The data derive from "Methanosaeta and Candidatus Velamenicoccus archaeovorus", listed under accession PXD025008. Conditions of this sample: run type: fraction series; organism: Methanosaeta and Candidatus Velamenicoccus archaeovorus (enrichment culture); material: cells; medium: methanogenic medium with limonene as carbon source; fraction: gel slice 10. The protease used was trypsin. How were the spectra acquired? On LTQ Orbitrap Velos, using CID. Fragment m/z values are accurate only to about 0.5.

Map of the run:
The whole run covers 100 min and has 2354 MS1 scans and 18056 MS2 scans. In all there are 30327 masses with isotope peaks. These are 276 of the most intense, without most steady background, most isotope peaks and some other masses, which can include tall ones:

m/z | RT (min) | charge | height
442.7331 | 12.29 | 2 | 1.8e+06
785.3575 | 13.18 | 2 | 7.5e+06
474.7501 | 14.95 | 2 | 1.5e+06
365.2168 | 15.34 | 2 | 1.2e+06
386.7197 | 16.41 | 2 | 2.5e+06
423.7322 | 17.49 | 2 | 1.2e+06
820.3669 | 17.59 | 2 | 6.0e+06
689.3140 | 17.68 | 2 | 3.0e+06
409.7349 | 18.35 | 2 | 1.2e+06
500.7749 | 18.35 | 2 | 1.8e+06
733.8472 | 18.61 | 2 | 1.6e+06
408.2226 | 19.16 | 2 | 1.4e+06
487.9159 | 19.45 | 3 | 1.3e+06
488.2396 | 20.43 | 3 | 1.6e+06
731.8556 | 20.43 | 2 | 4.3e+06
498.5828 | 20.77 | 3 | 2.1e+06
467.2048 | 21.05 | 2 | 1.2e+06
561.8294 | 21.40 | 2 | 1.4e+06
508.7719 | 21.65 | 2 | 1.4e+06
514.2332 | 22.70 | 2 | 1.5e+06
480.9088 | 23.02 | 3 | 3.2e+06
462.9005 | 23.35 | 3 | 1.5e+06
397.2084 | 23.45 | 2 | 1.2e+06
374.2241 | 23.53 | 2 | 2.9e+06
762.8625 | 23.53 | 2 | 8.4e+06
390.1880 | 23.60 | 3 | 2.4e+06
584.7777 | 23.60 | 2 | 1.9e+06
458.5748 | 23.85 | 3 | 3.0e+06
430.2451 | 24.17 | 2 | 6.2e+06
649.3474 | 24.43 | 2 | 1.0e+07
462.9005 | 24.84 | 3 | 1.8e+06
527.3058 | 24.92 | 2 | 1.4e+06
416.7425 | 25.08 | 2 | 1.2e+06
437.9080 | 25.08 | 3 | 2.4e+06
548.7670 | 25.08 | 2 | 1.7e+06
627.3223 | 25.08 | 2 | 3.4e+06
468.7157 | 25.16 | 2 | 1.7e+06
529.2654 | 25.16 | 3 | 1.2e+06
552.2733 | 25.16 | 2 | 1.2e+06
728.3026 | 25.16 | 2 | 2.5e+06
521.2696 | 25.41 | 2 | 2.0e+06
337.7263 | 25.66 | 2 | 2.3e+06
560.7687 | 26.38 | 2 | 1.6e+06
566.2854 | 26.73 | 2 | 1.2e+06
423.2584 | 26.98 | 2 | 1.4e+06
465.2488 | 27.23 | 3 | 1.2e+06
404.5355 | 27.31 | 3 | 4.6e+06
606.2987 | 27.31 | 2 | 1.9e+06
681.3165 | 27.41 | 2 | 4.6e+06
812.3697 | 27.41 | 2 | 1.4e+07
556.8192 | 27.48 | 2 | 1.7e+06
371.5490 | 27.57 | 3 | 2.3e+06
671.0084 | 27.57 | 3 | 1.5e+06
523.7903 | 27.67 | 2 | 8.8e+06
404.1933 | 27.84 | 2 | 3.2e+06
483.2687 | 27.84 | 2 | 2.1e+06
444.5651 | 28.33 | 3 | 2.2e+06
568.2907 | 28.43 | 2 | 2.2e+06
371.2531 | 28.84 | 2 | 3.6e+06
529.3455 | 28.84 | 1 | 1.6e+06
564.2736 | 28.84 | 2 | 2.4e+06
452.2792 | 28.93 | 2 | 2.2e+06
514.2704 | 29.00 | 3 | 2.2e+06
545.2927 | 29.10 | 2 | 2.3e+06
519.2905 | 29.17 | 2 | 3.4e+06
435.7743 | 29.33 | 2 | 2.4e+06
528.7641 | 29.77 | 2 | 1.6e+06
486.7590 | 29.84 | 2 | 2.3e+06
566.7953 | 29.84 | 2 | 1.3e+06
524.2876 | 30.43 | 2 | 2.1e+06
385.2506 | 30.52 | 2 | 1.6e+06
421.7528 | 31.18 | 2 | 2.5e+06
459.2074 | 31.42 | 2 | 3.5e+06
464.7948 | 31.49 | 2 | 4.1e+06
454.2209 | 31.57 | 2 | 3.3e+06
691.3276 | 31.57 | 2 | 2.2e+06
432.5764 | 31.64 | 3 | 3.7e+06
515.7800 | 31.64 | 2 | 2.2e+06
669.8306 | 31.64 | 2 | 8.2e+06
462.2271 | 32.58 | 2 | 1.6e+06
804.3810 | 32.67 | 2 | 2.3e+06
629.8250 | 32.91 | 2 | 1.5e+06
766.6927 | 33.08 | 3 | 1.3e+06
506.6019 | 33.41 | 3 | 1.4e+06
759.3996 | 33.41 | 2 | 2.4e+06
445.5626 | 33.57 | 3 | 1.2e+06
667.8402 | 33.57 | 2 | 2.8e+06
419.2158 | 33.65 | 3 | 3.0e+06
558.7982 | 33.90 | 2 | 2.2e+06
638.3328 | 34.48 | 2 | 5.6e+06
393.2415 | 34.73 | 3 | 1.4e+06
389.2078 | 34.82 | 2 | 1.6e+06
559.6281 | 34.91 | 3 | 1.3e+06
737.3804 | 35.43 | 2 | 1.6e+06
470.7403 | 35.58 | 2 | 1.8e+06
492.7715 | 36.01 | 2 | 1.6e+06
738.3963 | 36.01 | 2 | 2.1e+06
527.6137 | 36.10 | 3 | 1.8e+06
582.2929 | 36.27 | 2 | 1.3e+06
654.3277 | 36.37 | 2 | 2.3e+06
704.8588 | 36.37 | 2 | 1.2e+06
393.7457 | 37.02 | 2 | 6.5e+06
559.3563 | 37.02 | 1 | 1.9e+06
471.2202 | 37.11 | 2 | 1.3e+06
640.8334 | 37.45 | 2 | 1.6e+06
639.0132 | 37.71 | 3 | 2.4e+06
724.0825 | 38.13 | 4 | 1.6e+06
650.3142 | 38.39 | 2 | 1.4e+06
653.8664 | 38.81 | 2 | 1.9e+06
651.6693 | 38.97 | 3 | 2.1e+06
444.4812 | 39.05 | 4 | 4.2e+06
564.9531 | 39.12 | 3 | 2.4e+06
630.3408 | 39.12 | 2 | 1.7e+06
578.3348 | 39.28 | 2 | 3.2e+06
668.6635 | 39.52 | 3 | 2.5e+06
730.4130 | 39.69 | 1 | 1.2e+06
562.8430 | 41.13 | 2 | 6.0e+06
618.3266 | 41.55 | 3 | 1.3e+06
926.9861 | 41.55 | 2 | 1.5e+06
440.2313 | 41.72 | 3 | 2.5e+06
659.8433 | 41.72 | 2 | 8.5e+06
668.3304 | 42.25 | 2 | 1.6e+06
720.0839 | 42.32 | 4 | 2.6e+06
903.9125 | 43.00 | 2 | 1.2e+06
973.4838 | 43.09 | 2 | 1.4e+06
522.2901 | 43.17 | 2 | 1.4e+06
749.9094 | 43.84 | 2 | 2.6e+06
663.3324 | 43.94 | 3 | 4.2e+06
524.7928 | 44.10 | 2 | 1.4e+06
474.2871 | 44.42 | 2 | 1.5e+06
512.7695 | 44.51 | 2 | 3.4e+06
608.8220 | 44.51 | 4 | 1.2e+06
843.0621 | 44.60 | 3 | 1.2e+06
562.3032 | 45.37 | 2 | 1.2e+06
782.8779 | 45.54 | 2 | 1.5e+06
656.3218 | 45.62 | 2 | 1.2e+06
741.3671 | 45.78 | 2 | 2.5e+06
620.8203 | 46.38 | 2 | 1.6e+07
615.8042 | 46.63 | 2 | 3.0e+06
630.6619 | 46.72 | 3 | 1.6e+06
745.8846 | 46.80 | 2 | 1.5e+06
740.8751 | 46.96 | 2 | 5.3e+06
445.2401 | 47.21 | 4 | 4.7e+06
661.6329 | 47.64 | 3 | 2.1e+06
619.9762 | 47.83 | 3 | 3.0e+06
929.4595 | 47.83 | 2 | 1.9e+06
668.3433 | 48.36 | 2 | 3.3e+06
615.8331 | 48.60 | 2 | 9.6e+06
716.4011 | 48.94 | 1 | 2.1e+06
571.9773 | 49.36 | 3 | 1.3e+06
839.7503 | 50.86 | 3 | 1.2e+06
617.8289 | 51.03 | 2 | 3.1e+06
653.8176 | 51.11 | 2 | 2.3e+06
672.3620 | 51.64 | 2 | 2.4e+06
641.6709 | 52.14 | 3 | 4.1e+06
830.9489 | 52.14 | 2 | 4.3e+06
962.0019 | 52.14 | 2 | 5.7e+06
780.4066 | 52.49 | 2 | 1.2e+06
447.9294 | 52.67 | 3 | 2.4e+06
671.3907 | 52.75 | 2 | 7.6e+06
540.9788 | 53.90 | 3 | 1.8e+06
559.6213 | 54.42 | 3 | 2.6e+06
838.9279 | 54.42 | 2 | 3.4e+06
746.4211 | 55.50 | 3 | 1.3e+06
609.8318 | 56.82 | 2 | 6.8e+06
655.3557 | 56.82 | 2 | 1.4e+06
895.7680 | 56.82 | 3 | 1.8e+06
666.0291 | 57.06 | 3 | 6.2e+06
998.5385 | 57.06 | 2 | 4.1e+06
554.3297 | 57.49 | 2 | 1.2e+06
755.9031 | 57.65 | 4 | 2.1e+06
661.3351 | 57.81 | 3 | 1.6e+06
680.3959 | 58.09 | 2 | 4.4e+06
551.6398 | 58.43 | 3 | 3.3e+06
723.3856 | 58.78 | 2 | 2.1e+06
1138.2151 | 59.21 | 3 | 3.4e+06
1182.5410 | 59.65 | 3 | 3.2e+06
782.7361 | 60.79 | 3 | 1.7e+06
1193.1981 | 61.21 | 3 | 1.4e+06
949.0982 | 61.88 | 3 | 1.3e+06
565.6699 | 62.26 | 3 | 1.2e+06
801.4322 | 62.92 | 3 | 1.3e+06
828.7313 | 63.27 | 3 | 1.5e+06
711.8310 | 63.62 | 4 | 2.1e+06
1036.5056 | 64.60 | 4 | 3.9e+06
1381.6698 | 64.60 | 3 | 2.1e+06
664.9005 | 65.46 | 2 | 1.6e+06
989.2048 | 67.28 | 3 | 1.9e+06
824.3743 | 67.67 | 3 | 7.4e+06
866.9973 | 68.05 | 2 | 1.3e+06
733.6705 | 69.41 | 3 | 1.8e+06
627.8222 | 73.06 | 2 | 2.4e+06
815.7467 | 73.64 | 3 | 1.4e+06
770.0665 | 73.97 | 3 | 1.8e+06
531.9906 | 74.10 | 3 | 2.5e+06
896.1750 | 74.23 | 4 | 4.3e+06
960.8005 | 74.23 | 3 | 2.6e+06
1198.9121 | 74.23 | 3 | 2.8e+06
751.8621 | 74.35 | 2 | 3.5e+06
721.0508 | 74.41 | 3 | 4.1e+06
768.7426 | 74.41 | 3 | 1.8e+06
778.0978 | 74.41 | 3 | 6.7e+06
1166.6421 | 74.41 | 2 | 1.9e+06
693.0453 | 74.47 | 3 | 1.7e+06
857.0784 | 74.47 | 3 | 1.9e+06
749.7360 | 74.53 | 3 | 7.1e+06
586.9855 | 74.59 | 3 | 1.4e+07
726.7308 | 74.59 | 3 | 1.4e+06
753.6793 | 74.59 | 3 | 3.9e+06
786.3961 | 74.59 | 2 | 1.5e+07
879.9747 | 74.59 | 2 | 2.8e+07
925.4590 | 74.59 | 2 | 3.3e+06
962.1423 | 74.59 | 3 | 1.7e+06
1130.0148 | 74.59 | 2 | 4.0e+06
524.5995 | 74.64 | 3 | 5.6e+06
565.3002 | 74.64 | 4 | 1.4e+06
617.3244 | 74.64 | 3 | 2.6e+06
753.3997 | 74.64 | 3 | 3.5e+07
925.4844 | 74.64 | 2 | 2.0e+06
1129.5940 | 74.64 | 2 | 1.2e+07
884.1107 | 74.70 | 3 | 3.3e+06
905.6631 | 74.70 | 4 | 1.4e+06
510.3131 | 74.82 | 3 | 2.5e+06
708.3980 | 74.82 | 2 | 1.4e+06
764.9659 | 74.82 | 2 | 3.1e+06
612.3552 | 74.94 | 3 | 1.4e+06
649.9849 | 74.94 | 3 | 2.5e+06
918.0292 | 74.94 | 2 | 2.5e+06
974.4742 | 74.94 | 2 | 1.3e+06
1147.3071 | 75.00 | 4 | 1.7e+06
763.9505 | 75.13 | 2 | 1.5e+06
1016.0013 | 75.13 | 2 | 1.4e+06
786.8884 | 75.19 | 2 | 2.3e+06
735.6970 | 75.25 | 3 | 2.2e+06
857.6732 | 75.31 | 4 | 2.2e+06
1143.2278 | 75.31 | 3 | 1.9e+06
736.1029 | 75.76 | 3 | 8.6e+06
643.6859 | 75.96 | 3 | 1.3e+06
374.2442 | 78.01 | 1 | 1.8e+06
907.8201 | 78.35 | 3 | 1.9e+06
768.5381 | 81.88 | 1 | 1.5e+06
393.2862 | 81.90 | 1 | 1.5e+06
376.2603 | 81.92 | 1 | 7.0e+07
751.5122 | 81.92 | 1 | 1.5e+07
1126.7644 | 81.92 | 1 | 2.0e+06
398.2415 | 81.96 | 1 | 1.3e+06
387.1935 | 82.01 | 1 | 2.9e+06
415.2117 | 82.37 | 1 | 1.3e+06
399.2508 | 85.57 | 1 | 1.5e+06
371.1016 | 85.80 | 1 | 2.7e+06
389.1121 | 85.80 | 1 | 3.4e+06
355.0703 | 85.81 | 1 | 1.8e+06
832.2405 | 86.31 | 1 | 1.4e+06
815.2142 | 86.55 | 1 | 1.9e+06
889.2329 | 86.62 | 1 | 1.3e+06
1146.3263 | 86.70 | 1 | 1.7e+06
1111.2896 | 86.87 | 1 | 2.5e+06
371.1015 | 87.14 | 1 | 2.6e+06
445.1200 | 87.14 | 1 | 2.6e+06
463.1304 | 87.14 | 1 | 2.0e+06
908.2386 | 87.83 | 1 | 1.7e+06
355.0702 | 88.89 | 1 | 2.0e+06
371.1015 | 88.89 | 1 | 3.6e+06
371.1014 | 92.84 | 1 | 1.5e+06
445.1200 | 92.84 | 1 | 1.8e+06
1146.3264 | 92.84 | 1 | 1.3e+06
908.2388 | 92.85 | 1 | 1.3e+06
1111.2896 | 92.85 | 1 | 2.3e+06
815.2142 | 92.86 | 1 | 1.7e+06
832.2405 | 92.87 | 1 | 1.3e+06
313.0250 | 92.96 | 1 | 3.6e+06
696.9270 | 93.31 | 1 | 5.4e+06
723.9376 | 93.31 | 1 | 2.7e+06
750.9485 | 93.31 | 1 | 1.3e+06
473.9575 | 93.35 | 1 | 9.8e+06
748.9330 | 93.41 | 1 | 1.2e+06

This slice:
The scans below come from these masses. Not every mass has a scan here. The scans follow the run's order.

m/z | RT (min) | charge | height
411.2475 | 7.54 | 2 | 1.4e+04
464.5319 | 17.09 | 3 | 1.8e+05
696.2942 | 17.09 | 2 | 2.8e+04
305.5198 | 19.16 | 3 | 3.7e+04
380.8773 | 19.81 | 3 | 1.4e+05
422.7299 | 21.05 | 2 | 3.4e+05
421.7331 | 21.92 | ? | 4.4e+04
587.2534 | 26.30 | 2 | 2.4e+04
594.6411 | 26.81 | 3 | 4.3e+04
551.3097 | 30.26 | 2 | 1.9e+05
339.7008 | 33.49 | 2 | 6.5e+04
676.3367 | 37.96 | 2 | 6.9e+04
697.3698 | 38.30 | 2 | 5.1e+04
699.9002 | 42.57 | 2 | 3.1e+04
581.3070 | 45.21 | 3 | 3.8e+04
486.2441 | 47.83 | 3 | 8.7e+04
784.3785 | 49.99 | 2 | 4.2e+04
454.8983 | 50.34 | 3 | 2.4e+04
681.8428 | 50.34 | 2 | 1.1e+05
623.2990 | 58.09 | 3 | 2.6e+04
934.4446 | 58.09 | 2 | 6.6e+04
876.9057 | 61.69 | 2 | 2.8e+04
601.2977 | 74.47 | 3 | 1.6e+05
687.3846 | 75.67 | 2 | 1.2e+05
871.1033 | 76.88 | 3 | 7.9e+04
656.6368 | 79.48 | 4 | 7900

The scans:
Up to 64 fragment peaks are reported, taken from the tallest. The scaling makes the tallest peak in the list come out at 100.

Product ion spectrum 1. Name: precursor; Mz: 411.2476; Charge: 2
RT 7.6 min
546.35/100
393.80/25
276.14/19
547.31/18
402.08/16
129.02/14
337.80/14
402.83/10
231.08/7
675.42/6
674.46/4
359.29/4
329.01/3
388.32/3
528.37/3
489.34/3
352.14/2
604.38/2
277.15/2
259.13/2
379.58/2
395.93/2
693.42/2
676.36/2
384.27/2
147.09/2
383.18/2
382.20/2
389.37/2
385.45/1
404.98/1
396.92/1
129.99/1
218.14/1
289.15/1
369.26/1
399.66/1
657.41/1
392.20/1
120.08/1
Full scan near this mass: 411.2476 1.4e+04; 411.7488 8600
Fragment matches:
388.32	y4
489.34	y5
546.35	y6
674.46	y7
337.80	y7++
276.14	b2
604.38	b6
675.42	b7
129.02	y1-H2O
528.37	y6-H2O
402.08	p-H2O++
547.31	y6 13C
676.36	b7 13C
Candidate: FKGTVAAK
Confidence: confident, 99%
Also possible: n/a

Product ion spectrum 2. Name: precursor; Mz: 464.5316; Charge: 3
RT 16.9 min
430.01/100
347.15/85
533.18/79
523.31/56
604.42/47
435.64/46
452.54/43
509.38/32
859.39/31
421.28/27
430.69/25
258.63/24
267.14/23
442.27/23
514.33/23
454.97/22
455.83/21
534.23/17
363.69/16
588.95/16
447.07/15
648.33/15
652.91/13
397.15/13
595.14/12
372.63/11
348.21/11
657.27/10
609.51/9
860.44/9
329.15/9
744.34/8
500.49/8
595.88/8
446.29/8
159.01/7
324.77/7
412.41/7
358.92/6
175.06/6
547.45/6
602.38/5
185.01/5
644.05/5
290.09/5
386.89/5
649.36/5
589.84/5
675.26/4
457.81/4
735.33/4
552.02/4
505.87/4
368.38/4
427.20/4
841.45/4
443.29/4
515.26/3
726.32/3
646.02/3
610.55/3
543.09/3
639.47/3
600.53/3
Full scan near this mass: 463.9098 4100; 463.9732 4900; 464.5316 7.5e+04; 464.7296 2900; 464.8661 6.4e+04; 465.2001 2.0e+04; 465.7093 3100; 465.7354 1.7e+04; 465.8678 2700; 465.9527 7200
Fragment matches:
175.06	y1
290.09	y2
347.15	y3
533.18	y4
267.14	y4++
648.33	y5
735.33	y6
368.38	y6++
547.45	y9++
604.42	y10++
652.91	y11++
435.64	y11+++
185.01	b2
427.20	b4
657.27	b6
744.34	b7
372.63	b7++
859.39	b8
430.01	b8++
523.31	b9++
552.02	b10++
609.51	b11++
726.32	b7-H2O
363.69	b7-H2O++
421.28	b8-H2O++
329.15	b6++ or y3-H2O
514.33	b9-H2O++ or a5
159.01	W immonium
534.23	y4 13C
649.36	y5 13C
860.44	b8 13C
Candidate: SPNKDDSDWGDR
Confidence: confident, 99%
Also possible: n/a

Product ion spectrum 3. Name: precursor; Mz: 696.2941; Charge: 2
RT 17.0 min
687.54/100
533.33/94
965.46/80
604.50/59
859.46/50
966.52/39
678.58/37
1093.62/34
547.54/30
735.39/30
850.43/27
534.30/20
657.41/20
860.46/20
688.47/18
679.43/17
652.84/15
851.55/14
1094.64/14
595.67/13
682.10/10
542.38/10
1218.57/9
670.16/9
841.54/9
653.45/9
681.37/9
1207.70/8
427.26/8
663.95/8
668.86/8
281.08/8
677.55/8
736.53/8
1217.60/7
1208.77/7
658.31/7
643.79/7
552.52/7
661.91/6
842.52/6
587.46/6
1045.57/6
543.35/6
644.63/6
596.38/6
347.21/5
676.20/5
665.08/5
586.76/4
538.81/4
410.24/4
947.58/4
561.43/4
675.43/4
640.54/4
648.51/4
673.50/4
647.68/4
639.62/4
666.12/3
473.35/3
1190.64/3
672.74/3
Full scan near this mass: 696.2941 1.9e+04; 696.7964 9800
The same neutral mass as scan 2, in a different charge state and at about the same time. Recurring here: that scan's b8, y3, y4, y5, y6, y9++, y10++ and y11++.
Fragment matches:
347.21	y3
533.33	y4
648.51	y5
735.39	y6
850.43	y7
965.46	y8
1093.62	y9
547.54	y9++
1207.70	y10
604.50	y10++
652.84	y11++
427.26	b4
542.38	b5
657.41	b6
859.46	b8
1045.57	b9
1217.60	b11
947.58	y8-H2O
1190.64	y10-NH3
281.08	b3-H2O
410.24	b4-NH3
687.54	p-H2O++
534.30	y4 13C
658.31	b6 13C
736.53	y6 13C
851.55	y7 13C
860.46	b8 13C
966.52	y8 13C
1094.64	y9 13C
1208.77	y10 13C
Candidate: SPNKDDSDWGDR
Confidence: confident, 99%
Also possible: n/a

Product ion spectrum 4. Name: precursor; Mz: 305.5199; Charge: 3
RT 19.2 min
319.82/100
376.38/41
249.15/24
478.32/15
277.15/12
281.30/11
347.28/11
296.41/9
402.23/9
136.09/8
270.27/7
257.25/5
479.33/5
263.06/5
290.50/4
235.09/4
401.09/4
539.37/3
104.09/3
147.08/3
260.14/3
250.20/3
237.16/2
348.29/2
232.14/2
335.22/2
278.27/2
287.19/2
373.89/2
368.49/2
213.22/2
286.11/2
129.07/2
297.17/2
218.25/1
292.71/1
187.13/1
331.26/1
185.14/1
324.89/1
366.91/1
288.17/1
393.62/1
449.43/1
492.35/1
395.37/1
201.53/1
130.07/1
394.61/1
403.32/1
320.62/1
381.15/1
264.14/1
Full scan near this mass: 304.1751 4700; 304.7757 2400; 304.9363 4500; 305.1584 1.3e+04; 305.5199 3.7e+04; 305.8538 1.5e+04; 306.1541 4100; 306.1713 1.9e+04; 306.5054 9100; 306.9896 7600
Fragment matches:
147.08	y1
402.23	y4
539.37	y5
270.27	y5++
319.82	y6++
376.38	y7++
277.15	b2
257.25	b4++
249.15	a2
136.09	Y immonium
403.32	y4 13C
Candidate: YIVHAIAK
Confidence: confident, 99%
Also possible: n/a

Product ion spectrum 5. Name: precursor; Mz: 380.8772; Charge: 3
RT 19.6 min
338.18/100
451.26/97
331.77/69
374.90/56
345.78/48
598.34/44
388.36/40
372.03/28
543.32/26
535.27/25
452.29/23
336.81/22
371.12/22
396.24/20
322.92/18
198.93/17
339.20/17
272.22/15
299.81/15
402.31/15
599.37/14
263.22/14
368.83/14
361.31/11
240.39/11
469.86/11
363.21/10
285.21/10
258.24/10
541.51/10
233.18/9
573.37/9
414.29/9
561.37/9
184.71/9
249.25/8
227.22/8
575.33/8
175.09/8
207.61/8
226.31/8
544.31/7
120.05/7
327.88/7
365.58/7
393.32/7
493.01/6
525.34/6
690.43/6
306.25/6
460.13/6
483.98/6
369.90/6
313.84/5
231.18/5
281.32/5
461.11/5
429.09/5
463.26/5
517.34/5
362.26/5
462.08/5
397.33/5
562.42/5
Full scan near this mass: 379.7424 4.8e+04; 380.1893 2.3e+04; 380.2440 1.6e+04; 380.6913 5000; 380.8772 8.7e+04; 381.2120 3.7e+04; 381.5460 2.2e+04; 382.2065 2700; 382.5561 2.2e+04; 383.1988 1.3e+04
Fragment matches:
175.09	y1
338.18	y2
451.26	y3
226.31	y3++
598.34	y4
299.81	y4++
493.01	y7++
285.21	b2
414.29	b3
207.61	b3++
543.32	b4
272.22	b4++
690.43	b5
345.78	b5++
402.31	b6++
396.24	b3-H2O
336.81	b5-H2O++
374.90	p-H2O+++
120.05	F immonium
397.33	b3-H2O 13C
452.29	y3 13C
544.31	b4 13C
599.37	y4 13C
Candidate: RKEEFLYR
Confidence: confident, 99%
Also possible: n/a

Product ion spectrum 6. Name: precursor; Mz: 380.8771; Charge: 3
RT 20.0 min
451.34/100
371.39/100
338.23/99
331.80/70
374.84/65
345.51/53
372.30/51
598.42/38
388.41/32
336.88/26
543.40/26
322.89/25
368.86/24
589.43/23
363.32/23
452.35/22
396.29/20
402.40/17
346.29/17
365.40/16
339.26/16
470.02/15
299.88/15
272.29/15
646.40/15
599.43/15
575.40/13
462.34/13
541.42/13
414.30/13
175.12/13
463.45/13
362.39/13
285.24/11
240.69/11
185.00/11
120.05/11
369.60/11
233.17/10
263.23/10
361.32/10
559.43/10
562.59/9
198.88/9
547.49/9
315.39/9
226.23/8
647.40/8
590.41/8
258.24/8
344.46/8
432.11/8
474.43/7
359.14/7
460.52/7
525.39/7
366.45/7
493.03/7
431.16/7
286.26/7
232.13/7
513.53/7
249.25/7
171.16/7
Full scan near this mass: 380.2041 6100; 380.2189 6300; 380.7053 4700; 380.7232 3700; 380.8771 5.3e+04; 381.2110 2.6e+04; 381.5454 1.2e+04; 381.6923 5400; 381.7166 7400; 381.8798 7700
The same precursor as scan 5 and at about the same time. Recurring here: scan 5's b5++, b6++, y1, y2, y3, y4, y4++ and y7++.
Fragment matches:
175.12	y1
338.23	y2
451.34	y3
598.42	y4
299.88	y4++
493.03	y7++
285.24	b2
414.30	b3
543.40	b4
272.29	b4++
345.51	b5++
402.40	b6++
396.29	b3-H2O
525.39	b4-H2O
374.84	p-H2O+++
120.05	F immonium
452.35	y3 13C
599.43	y4 13C
Candidate: RKEEFLYR
Confidence: confident, 99%
Also possible: n/a

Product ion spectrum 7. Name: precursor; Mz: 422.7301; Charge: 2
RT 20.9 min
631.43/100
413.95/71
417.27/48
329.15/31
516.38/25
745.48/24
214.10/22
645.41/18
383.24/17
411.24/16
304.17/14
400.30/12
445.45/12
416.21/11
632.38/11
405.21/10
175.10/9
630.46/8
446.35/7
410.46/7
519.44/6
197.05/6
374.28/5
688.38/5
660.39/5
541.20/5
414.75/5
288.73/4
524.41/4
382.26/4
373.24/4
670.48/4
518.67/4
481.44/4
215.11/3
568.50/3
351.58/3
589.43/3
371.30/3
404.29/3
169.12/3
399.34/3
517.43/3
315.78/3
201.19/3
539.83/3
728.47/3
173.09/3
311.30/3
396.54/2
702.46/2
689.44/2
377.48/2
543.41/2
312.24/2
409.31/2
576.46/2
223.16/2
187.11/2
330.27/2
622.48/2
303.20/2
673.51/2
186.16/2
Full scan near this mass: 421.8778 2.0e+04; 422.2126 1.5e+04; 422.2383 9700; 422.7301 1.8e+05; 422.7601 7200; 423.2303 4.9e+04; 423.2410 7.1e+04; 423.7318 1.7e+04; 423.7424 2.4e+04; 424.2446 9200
Fragment matches:
175.10	y1
304.17	y2
417.27	y3
516.38	y4
631.43	y5
745.48	y6
214.10	b2
329.15	b3
670.48	b6
399.34	y3-H2O
197.05	b2-NH3
411.24	b4-NH3
186.16	a2
400.30	y3-NH3 or a4
413.95	p-H2O++
517.43	y4 13C
632.38	y5 13C
Candidate: VNDVLER
Confidence: confident, 99%
Also possible: n/a

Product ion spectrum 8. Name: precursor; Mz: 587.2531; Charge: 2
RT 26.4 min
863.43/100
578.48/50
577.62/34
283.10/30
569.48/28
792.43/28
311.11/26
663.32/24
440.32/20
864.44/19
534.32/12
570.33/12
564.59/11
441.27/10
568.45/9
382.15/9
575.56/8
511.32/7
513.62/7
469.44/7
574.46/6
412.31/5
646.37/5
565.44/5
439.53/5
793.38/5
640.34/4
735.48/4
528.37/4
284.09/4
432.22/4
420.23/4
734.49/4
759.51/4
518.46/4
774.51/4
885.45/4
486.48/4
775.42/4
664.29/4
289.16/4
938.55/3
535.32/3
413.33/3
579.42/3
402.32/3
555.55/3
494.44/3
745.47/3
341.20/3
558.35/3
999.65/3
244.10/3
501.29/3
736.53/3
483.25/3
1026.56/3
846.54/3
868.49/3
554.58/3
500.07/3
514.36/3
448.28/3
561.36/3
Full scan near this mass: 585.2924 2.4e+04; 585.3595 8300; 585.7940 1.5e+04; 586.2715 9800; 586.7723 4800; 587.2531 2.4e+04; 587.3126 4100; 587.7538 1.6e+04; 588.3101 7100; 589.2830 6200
Fragment matches:
289.16	y2
420.23	y3
534.32	y4
663.32	y5
792.43	y6
863.43	y7
432.22	y7++
1026.56	y8
311.11	b2
382.15	b3
511.32	b4
640.34	b5
885.45	b7
402.32	y3-H2O
646.37	y5-NH3
283.10	a2
483.25	a4
578.48	p-H2O++
535.32	y4 13C
664.29	y5 13C
793.38	y6 13C
864.44	y7 13C
Candidate: FYAEENMNR
Confidence: confident, 99%
Also possible: n/a

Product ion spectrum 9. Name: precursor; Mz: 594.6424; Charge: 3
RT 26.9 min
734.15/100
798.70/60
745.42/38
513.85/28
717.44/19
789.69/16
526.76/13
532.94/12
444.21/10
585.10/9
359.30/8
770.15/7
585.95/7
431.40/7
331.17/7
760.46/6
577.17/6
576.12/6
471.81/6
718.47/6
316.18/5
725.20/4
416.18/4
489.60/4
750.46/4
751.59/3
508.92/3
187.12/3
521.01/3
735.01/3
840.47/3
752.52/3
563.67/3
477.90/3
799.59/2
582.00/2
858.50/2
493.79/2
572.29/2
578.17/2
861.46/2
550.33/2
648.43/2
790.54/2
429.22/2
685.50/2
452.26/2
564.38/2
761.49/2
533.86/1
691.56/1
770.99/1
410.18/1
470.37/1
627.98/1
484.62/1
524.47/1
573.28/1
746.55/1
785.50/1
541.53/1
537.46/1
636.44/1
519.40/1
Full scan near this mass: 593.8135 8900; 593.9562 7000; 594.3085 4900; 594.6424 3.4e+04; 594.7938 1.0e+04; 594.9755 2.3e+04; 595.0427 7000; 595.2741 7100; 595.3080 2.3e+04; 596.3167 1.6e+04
Fragment matches:
331.17	y3
717.44	y7
359.30	y7++
471.81	y9++
734.15	y14++
798.70	y15++
532.94	y15+++
187.12	b2
316.18	b3
840.47	b8
582.00	b11++
789.69	y15-H2O++
526.76	y15-H2O+++
718.47	y7 13C
Candidate: SVEPDKPSPQPMGTAIK
Confidence: confident, 99%
Also possible: n/a

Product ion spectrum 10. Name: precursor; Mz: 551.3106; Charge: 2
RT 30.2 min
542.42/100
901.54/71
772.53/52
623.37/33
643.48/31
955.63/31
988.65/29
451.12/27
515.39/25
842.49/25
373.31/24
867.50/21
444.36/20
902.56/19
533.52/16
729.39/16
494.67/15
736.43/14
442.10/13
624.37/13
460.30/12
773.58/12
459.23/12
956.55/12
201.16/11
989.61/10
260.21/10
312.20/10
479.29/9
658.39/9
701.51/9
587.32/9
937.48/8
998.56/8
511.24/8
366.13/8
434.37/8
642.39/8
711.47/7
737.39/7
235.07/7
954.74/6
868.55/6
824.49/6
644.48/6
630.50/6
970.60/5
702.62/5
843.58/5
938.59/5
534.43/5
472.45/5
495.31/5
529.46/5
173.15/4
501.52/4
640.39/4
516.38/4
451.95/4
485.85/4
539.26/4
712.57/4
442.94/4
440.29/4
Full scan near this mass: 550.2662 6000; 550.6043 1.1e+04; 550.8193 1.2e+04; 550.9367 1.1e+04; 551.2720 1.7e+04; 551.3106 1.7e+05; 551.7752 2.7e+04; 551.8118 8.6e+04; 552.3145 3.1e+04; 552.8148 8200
Fragment matches:
260.21	y2
373.31	y3
444.36	y4
515.39	y5
643.48	y6
772.53	y7
901.54	y8
988.65	y9
201.16	b2
459.23	b4
587.32	b5
658.39	b6
729.39	b7
842.49	b8
955.63	b9
970.60	y9-H2O
312.20	b3-H2O
640.39	b6-H2O
711.47	b7-H2O
824.49	b8-H2O
937.48	b9-H2O
173.15	a2
542.42	p-H2O++
516.38	y5 13C
644.48	y6 13C
712.57	b7-H2O 13C
773.58	y7 13C
843.58	b8 13C
902.56	y8 13C
956.55	b9 13C
989.61	y9 13C
Candidate: LSEEQAALIK
Confidence: confident, 99%
Also possible: n/a

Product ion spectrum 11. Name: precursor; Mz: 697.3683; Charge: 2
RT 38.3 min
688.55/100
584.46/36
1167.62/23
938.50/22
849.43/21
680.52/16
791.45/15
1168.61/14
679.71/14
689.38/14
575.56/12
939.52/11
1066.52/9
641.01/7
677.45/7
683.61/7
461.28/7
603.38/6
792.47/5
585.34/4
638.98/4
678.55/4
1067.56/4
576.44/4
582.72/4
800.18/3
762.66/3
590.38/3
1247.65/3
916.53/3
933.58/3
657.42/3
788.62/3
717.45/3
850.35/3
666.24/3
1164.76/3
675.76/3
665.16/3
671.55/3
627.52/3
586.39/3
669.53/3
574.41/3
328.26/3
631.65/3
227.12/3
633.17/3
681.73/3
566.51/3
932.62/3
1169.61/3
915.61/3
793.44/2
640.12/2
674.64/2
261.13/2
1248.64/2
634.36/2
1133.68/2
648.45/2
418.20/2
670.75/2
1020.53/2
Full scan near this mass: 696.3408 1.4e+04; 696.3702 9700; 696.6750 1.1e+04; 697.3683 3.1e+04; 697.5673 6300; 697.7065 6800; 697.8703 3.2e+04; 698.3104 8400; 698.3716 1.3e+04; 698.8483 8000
Fragment matches:
261.13	y2
461.28	y4
590.38	y5
677.45	y6
791.45	y7
938.50	y8
1066.52	y9
1167.62	y10
584.46	y10++
641.01	y11++
328.26	b3
603.38	b5
717.45	b6
933.58	b8
1020.53	b9
1133.68	b10
1247.65	b11
916.53	b8-NH3
575.56	y10-H2O++ or a5
688.55	p-H2O++
792.47	y7 13C
939.52	y8 13C
1067.56	y9 13C
1168.61	y10 13C
1248.64	b11 13C
Candidate: ILTQFNSESLNK
Confidence: confident, 99%
Also possible: n/a

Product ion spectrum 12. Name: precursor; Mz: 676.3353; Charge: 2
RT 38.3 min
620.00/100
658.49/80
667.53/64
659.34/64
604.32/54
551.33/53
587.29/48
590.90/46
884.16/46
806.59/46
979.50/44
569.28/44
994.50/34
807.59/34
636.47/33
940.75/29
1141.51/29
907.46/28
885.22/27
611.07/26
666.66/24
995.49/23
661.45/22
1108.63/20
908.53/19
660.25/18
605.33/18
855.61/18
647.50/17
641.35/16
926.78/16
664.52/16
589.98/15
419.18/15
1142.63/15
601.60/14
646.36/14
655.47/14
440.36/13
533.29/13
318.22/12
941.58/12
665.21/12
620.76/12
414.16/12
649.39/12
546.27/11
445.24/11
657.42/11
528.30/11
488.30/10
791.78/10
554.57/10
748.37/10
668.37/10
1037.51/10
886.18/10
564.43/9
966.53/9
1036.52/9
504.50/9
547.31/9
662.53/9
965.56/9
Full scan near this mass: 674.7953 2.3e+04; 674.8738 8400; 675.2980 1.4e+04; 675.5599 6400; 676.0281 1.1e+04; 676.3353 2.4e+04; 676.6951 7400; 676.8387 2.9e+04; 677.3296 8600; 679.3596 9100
Fragment matches:
318.22	y4
419.18	y5
547.31	y6
604.32	y7
806.59	y9
907.46	y10
994.50	y11
1141.51	y12
620.00	y13++
445.24	b4
546.27	b5
748.37	b7
528.30	b5-H2O
649.39	a6
667.53	p-H2O++
605.33	y7 13C
908.53	y10 13C
995.49	y11 13C
1142.63	y12 13C
Candidate: LPFSTMAGQTGGGK
Confidence: confident, 99%
Also possible: n/a

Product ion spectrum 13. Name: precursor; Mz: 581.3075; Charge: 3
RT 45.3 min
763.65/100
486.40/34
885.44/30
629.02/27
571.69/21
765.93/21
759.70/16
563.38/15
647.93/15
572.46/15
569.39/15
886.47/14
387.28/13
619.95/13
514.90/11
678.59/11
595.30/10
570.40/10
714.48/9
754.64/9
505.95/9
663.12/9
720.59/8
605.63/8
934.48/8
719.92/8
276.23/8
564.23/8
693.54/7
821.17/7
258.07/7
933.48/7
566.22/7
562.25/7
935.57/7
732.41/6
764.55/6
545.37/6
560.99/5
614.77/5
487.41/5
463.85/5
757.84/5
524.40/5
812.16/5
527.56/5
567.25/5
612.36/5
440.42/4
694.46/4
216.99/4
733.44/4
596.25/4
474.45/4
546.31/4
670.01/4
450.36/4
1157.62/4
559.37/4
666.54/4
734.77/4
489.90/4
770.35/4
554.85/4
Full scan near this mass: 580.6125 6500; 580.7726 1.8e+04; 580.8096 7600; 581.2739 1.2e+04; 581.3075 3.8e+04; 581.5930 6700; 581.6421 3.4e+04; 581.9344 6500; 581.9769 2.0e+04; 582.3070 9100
Fragment matches:
387.28	y3
486.40	y4
714.48	y6
527.56	y9++
605.63	y10++
663.12	y11++
719.92	y12++
763.65	y13++
821.17	y14++
216.99	b2
450.36	b8++
514.90	b9++
1157.62	b10
629.02	b11++
678.59	b12++
754.64	y13-H2O++
505.95	b9-H2O++
619.95	b11-H2O++
276.23	a3
487.41	y4 13C
Candidate: TDSNDRPLEEVVIVR
Confidence: confident, 99%
Also possible: n/a

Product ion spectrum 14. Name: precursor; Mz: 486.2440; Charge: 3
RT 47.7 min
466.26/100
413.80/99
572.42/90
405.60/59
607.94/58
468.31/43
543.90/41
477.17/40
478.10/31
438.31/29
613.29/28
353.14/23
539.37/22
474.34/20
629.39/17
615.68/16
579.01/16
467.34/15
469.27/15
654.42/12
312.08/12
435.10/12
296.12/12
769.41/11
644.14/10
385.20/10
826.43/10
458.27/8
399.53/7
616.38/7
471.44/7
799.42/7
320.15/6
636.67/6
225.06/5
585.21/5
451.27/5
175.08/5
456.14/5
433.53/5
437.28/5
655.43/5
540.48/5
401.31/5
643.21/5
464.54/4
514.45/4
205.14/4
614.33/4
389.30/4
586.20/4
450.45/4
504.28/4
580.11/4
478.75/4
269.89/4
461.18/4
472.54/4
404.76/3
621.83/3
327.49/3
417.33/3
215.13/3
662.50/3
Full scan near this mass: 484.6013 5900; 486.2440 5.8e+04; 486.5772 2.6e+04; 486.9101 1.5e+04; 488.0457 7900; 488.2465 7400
Fragment matches:
175.08	y1
312.08	y2
468.31	y4
539.37	y5
654.42	y6
769.41	y7
385.20	y7++
826.43	y8
413.80	y8++
543.90	y10++
572.42	y11++
607.94	y12++
405.60	y12+++
296.12	b3-H2O
353.14	b4-H2O
466.26	b5-H2O
613.29	b6-H2O
467.34	b5-H2O 13C
469.27	y4 13C
540.48	y5 13C
614.33	b6-H2O 13C
Candidate: ELAGLFGDDAGVHR
Confidence: confident, 99%
Also possible: n/a

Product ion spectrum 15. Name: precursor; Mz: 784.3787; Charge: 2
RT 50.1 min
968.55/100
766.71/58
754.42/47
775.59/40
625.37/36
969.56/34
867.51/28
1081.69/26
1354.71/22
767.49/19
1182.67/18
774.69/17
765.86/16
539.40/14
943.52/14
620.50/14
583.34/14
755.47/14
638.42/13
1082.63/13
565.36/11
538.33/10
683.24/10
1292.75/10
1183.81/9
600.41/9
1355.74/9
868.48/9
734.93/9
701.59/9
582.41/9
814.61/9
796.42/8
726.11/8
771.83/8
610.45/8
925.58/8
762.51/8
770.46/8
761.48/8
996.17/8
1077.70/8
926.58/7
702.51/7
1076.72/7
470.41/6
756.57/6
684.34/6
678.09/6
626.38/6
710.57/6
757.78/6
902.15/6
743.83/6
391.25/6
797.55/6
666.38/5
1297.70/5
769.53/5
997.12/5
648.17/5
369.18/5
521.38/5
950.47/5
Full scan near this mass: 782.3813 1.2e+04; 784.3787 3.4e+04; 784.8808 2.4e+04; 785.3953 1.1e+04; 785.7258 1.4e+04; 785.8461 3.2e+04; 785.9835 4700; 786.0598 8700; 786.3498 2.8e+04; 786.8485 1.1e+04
Fragment matches:
391.25	y3
538.33	y4
625.37	y5
754.42	y6
867.51	y7
968.55	y8
1081.69	y9
1182.67	y10
1297.70	y11
1354.71	y12
678.09	y12++
734.93	y13++
600.41	b6
814.61	b8
943.52	b9
1292.75	b12
521.38	y4-NH3
950.47	y8-H2O
726.11	y13-H2O++
369.18	b4-NH3
470.41	b5-NH3
582.41	b6-H2O
583.34	b6-NH3
796.42	b8-H2O
925.58	b9-H2O
775.59	p-H2O++
626.38	y5 13C
755.47	y6 13C
868.48	y7 13C
969.56	y8 13C
1082.63	y9 13C
1183.81	y10 13C
1355.74	y12 13C
Candidate: VNGDTITLESFDEK
Confidence: confident, 99%
Also possible: n/a

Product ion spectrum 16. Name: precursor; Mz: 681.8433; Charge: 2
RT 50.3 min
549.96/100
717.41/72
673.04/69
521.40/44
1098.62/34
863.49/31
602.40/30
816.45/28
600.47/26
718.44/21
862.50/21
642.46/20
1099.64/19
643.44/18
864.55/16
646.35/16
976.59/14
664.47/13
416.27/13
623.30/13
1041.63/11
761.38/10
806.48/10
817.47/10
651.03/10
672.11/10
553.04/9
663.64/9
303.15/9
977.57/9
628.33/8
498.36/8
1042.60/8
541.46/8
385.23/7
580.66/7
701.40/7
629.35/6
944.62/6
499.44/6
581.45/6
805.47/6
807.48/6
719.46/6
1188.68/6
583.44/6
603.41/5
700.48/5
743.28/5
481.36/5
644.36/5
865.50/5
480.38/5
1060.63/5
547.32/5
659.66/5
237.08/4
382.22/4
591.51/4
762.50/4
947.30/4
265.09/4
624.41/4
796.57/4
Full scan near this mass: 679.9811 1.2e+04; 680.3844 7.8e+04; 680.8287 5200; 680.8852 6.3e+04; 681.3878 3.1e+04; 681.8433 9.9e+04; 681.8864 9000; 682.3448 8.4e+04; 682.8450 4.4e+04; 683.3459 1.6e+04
Fragment matches:
303.15	y2
416.27	y3
602.40	y4
717.41	y5
816.45	y6
944.62	y7
1041.63	y8
521.40	y8++
1098.62	y9
549.96	y9++
600.47	y10++
265.09	b2
547.32	b5
646.35	b6
761.38	b7
1060.63	b9
1188.68	b10
628.33	b6-H2O
743.28	b7-H2O
237.08	a2
673.04	p-H2O++
603.41	y4 13C
718.44	y5 13C
762.50	b7 13C
817.47	y6 13C
1099.64	y9 13C
Candidate: YTGPQVDWLQR
Confidence: confident, 99%
Also possible: n/a

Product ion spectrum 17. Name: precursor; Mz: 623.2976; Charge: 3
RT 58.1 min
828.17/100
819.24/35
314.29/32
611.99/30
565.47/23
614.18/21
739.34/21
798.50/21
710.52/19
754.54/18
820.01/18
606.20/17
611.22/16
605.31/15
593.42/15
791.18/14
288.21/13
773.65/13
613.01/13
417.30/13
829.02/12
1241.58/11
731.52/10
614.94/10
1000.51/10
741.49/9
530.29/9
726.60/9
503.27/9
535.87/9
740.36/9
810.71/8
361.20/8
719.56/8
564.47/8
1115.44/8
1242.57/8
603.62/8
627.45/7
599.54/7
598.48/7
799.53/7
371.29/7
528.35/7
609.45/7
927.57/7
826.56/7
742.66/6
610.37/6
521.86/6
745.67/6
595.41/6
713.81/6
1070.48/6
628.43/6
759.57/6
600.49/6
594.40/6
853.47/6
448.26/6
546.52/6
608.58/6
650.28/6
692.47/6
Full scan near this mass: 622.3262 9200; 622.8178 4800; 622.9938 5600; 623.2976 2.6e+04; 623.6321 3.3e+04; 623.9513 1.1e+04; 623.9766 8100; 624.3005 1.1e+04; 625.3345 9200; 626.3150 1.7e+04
Fragment matches:
288.21	y2
417.30	y3
530.29	y4
627.45	y5
314.29	y5++
741.49	y6
371.29	y6++
798.50	y7
927.57	y8
521.86	y9++
565.47	y10++
754.54	y13++
828.17	y14++
361.20	b3
448.26	b4
611.22	b5
739.34	b6
1070.48	b9
535.87	b9++
564.47	b10++
1241.58	b11
726.60	b13++
791.18	b14++
609.45	y5-H2O
740.36	b6 13C
799.53	y7 13C
1242.57	b11 13C
Candidate: NVFSYQSDEGNPLELR
Confidence: confident, 99%
Also possible: n/a

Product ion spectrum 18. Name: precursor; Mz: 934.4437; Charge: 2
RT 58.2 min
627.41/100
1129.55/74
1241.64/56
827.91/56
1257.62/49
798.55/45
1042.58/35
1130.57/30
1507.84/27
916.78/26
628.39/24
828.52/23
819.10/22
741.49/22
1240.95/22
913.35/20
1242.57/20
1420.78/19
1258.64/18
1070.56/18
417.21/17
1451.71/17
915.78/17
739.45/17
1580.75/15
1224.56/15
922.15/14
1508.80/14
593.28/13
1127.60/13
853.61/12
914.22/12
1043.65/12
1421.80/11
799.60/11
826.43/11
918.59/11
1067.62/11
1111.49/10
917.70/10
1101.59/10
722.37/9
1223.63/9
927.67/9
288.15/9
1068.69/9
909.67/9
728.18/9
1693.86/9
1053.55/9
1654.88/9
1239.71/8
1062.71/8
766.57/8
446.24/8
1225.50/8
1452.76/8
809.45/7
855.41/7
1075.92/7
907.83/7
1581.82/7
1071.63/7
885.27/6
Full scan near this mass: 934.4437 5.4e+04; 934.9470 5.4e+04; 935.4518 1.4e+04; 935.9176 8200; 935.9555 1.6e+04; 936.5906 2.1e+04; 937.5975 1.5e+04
The same neutral mass as scan 17, in a different charge state and at about the same time. Recurring here: that scan's b11, y2, y3, y5, y6, y7, y8 and y14++.
Fragment matches:
288.15	y2
417.21	y3
627.41	y5
741.49	y6
798.55	y7
927.67	y8
1042.58	y9
1129.55	y10
1257.62	y11
1420.78	y12
1507.84	y13
1654.88	y14
827.91	y14++
739.45	b6
826.43	b7
1070.56	b9
1127.60	b10
1241.64	b11
1451.71	b13
1580.75	b14
1693.86	b15
1239.71	y11-H2O
819.10	y14-H2O++
593.28	b5-H2O
722.37	b6-NH3
809.45	b7-NH3
1053.55	b9-NH3
1223.63	b11-H2O
1224.56	b11-NH3
628.39	y5 13C
799.60	y7 13C
1043.65	y9 13C
1071.63	b9 13C
1130.57	y10 13C
1225.50	b11-NH3 13C
1242.57	b11 13C
1258.64	y11 13C
1421.80	y12 13C
1452.76	b13 13C
1508.80	y13 13C
1581.82	b14 13C
Candidate: NVFSYQSDEGNPLELR
Confidence: confident, 99%
Also possible: n/a

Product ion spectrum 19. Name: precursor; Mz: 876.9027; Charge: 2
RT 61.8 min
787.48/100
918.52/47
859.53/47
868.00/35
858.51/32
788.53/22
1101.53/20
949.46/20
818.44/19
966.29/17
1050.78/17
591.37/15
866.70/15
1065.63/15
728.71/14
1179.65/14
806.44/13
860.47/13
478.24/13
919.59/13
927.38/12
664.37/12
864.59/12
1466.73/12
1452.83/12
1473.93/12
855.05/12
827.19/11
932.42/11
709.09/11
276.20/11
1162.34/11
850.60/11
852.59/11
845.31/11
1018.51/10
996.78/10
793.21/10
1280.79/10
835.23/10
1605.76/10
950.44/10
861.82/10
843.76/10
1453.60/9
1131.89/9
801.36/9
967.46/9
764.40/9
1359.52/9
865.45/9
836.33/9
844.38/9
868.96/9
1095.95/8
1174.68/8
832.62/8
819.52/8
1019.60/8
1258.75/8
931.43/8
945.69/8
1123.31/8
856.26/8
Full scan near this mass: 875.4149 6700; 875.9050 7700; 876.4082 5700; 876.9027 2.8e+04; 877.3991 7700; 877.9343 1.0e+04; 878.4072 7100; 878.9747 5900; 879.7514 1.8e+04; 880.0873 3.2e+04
Fragment matches:
276.20	y2
478.24	y4
591.37	y5
787.48	y7
918.52	y8
1065.63	y9
1179.65	y10
1280.79	y11
1452.83	y13
966.29	b8
818.44	b7-NH3
949.46	b8-NH3
1258.75	b11-NH3
868.00	p-H2O++
788.53	y7 13C
819.52	b7-NH3 13C
919.59	y8 13C
950.44	b8-NH3 13C
967.46	b8 13C
Candidate: WNGDTNFMPVLSDTR
Confidence: confident, 99%
Also possible: n/a

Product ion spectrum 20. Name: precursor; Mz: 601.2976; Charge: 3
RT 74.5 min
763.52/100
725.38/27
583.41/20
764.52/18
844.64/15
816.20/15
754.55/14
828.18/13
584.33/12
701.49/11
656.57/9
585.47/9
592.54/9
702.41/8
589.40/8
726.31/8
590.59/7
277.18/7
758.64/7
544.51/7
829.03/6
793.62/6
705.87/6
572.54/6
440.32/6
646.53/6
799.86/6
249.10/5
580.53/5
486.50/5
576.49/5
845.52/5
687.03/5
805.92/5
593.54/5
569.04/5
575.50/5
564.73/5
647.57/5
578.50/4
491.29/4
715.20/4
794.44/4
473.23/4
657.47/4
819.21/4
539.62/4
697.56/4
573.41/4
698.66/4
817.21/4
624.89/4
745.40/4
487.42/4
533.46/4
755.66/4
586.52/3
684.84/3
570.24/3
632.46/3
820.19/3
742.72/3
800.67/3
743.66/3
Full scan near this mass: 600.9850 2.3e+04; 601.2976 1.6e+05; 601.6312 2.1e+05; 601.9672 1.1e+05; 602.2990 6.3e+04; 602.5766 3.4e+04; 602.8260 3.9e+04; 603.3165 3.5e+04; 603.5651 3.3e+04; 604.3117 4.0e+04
Fragment matches:
646.53	y6
656.57	y11++
763.52	y13++
828.18	y14++
277.18	b2
491.29	b4
754.55	y13-H2O++
249.10	a2
Candidate: FEDVFHSFFASEVIK
Confidence: confident, 99%
Also possible: n/a

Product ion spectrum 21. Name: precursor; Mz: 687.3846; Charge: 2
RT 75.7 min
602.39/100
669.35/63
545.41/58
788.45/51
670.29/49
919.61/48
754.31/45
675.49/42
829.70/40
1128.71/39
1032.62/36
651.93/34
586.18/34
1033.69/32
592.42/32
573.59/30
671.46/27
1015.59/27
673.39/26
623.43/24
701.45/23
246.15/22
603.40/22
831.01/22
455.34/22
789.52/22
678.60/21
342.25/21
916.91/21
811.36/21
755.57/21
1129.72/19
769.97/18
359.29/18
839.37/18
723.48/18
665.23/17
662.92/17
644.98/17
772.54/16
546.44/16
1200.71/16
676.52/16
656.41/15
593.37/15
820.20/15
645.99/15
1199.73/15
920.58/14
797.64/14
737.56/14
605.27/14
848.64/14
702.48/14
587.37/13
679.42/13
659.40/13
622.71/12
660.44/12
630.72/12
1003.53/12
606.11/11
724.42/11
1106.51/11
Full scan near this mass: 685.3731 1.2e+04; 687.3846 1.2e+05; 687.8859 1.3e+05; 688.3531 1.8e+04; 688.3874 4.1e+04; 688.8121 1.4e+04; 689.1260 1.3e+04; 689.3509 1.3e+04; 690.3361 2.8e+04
Fragment matches:
246.15	y2
359.29	y3
545.41	y4
602.39	y5
701.45	y6
788.45	y7
919.61	y8
1032.62	y9
573.59	y10++
342.25	b3
455.34	b4
673.39	b6
772.54	b7
1015.59	b9
1128.71	b10
1199.73	b11
678.60	p-H2O++
546.44	y4 13C
603.40	y5 13C
789.52	y7 13C
920.58	y8 13C
1129.72	b10 13C
Candidate: DLILMSVGWLAR
Confidence: confident, 99%
Also possible: n/a

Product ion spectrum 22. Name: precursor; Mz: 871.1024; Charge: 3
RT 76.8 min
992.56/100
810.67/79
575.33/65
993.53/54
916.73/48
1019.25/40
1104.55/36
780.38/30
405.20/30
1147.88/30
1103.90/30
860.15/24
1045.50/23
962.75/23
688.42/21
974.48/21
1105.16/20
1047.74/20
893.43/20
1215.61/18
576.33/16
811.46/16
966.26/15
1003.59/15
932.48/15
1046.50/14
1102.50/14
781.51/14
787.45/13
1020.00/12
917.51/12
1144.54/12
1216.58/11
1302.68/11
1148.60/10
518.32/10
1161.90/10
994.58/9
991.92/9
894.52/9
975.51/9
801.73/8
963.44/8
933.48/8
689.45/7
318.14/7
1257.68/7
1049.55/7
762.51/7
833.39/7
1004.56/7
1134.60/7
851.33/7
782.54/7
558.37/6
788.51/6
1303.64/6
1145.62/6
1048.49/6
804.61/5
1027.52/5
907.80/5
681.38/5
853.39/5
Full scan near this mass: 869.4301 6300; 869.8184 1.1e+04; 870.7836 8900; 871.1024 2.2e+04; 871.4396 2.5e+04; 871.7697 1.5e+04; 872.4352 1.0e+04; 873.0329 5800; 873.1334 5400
Fragment matches:
318.14	y3
405.20	y4
518.32	y5
575.33	y6
688.42	y7
787.45	y8
1003.59	y10
1134.60	y11
810.67	y16++
860.15	y17++
916.73	y18++
966.26	y19++
1161.90	y22++
681.38	b6
780.38	b7
893.43	b8
992.56	b9
1049.55	b10
962.75	b18++
1019.25	b19++
1047.74	b20++
1104.55	b21++
1147.88	b22++
558.37	y6-NH3
762.51	b7-H2O
974.48	b9-H2O
576.33	y6 13C
689.45	y7 13C
781.51	b7 13C
788.51	y8 13C
894.52	b8 13C
975.51	b9-H2O 13C
993.53	b9 13C
1004.56	y10 13C
Candidate: ASMYDLVLVGEEGLMSEVIGISGNK
Confidence: confident, 99%
Also possible: n/a

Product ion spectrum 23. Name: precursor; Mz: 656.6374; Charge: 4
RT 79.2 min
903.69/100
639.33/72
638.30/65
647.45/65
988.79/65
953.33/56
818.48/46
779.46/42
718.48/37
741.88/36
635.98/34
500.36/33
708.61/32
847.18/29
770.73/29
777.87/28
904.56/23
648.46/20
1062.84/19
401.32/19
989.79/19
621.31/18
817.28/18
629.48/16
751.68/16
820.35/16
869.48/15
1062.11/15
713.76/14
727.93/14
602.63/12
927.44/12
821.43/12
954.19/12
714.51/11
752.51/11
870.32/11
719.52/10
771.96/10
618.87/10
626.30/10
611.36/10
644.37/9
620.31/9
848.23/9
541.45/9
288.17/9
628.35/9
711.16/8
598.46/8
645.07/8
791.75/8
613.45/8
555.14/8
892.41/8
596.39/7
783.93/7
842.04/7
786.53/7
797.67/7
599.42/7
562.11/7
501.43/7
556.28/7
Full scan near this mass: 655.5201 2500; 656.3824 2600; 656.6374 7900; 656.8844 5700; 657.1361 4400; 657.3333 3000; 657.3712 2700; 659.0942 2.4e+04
Fragment matches: none made
Candidate: no reliable match

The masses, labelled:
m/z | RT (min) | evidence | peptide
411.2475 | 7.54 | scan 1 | FKGTVAAK
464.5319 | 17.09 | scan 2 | SPNKDDSDWGDR
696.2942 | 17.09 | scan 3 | SPNKDDSDWGDR
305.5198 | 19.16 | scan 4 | YIVHAIAK
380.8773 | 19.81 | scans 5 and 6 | RKEEFLYR
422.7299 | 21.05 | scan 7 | VNDVLER
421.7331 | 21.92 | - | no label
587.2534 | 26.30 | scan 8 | FYAEENMNR
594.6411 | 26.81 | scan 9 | SVEPDKPSPQPMGTAIK
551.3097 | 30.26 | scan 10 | LSEEQAALIK
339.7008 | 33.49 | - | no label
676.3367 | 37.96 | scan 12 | LPFSTMAGQTGGGK
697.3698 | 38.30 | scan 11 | ILTQFNSESLNK
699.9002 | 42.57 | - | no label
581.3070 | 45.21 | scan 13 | TDSNDRPLEEVVIVR
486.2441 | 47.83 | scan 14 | ELAGLFGDDAGVHR
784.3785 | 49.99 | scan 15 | VNGDTITLESFDEK
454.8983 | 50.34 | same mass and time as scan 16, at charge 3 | YTGPQVDWLQR
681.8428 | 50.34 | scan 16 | YTGPQVDWLQR
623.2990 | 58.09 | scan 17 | NVFSYQSDEGNPLELR
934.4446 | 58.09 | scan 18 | NVFSYQSDEGNPLELR
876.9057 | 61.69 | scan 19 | WNGDTNFMPVLSDTR
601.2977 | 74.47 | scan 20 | FEDVFHSFFASEVIK
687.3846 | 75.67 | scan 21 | DLILMSVGWLAR
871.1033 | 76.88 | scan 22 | ASMYDLVLVGEEGLMSEVIGISGNK
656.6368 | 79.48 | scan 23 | no label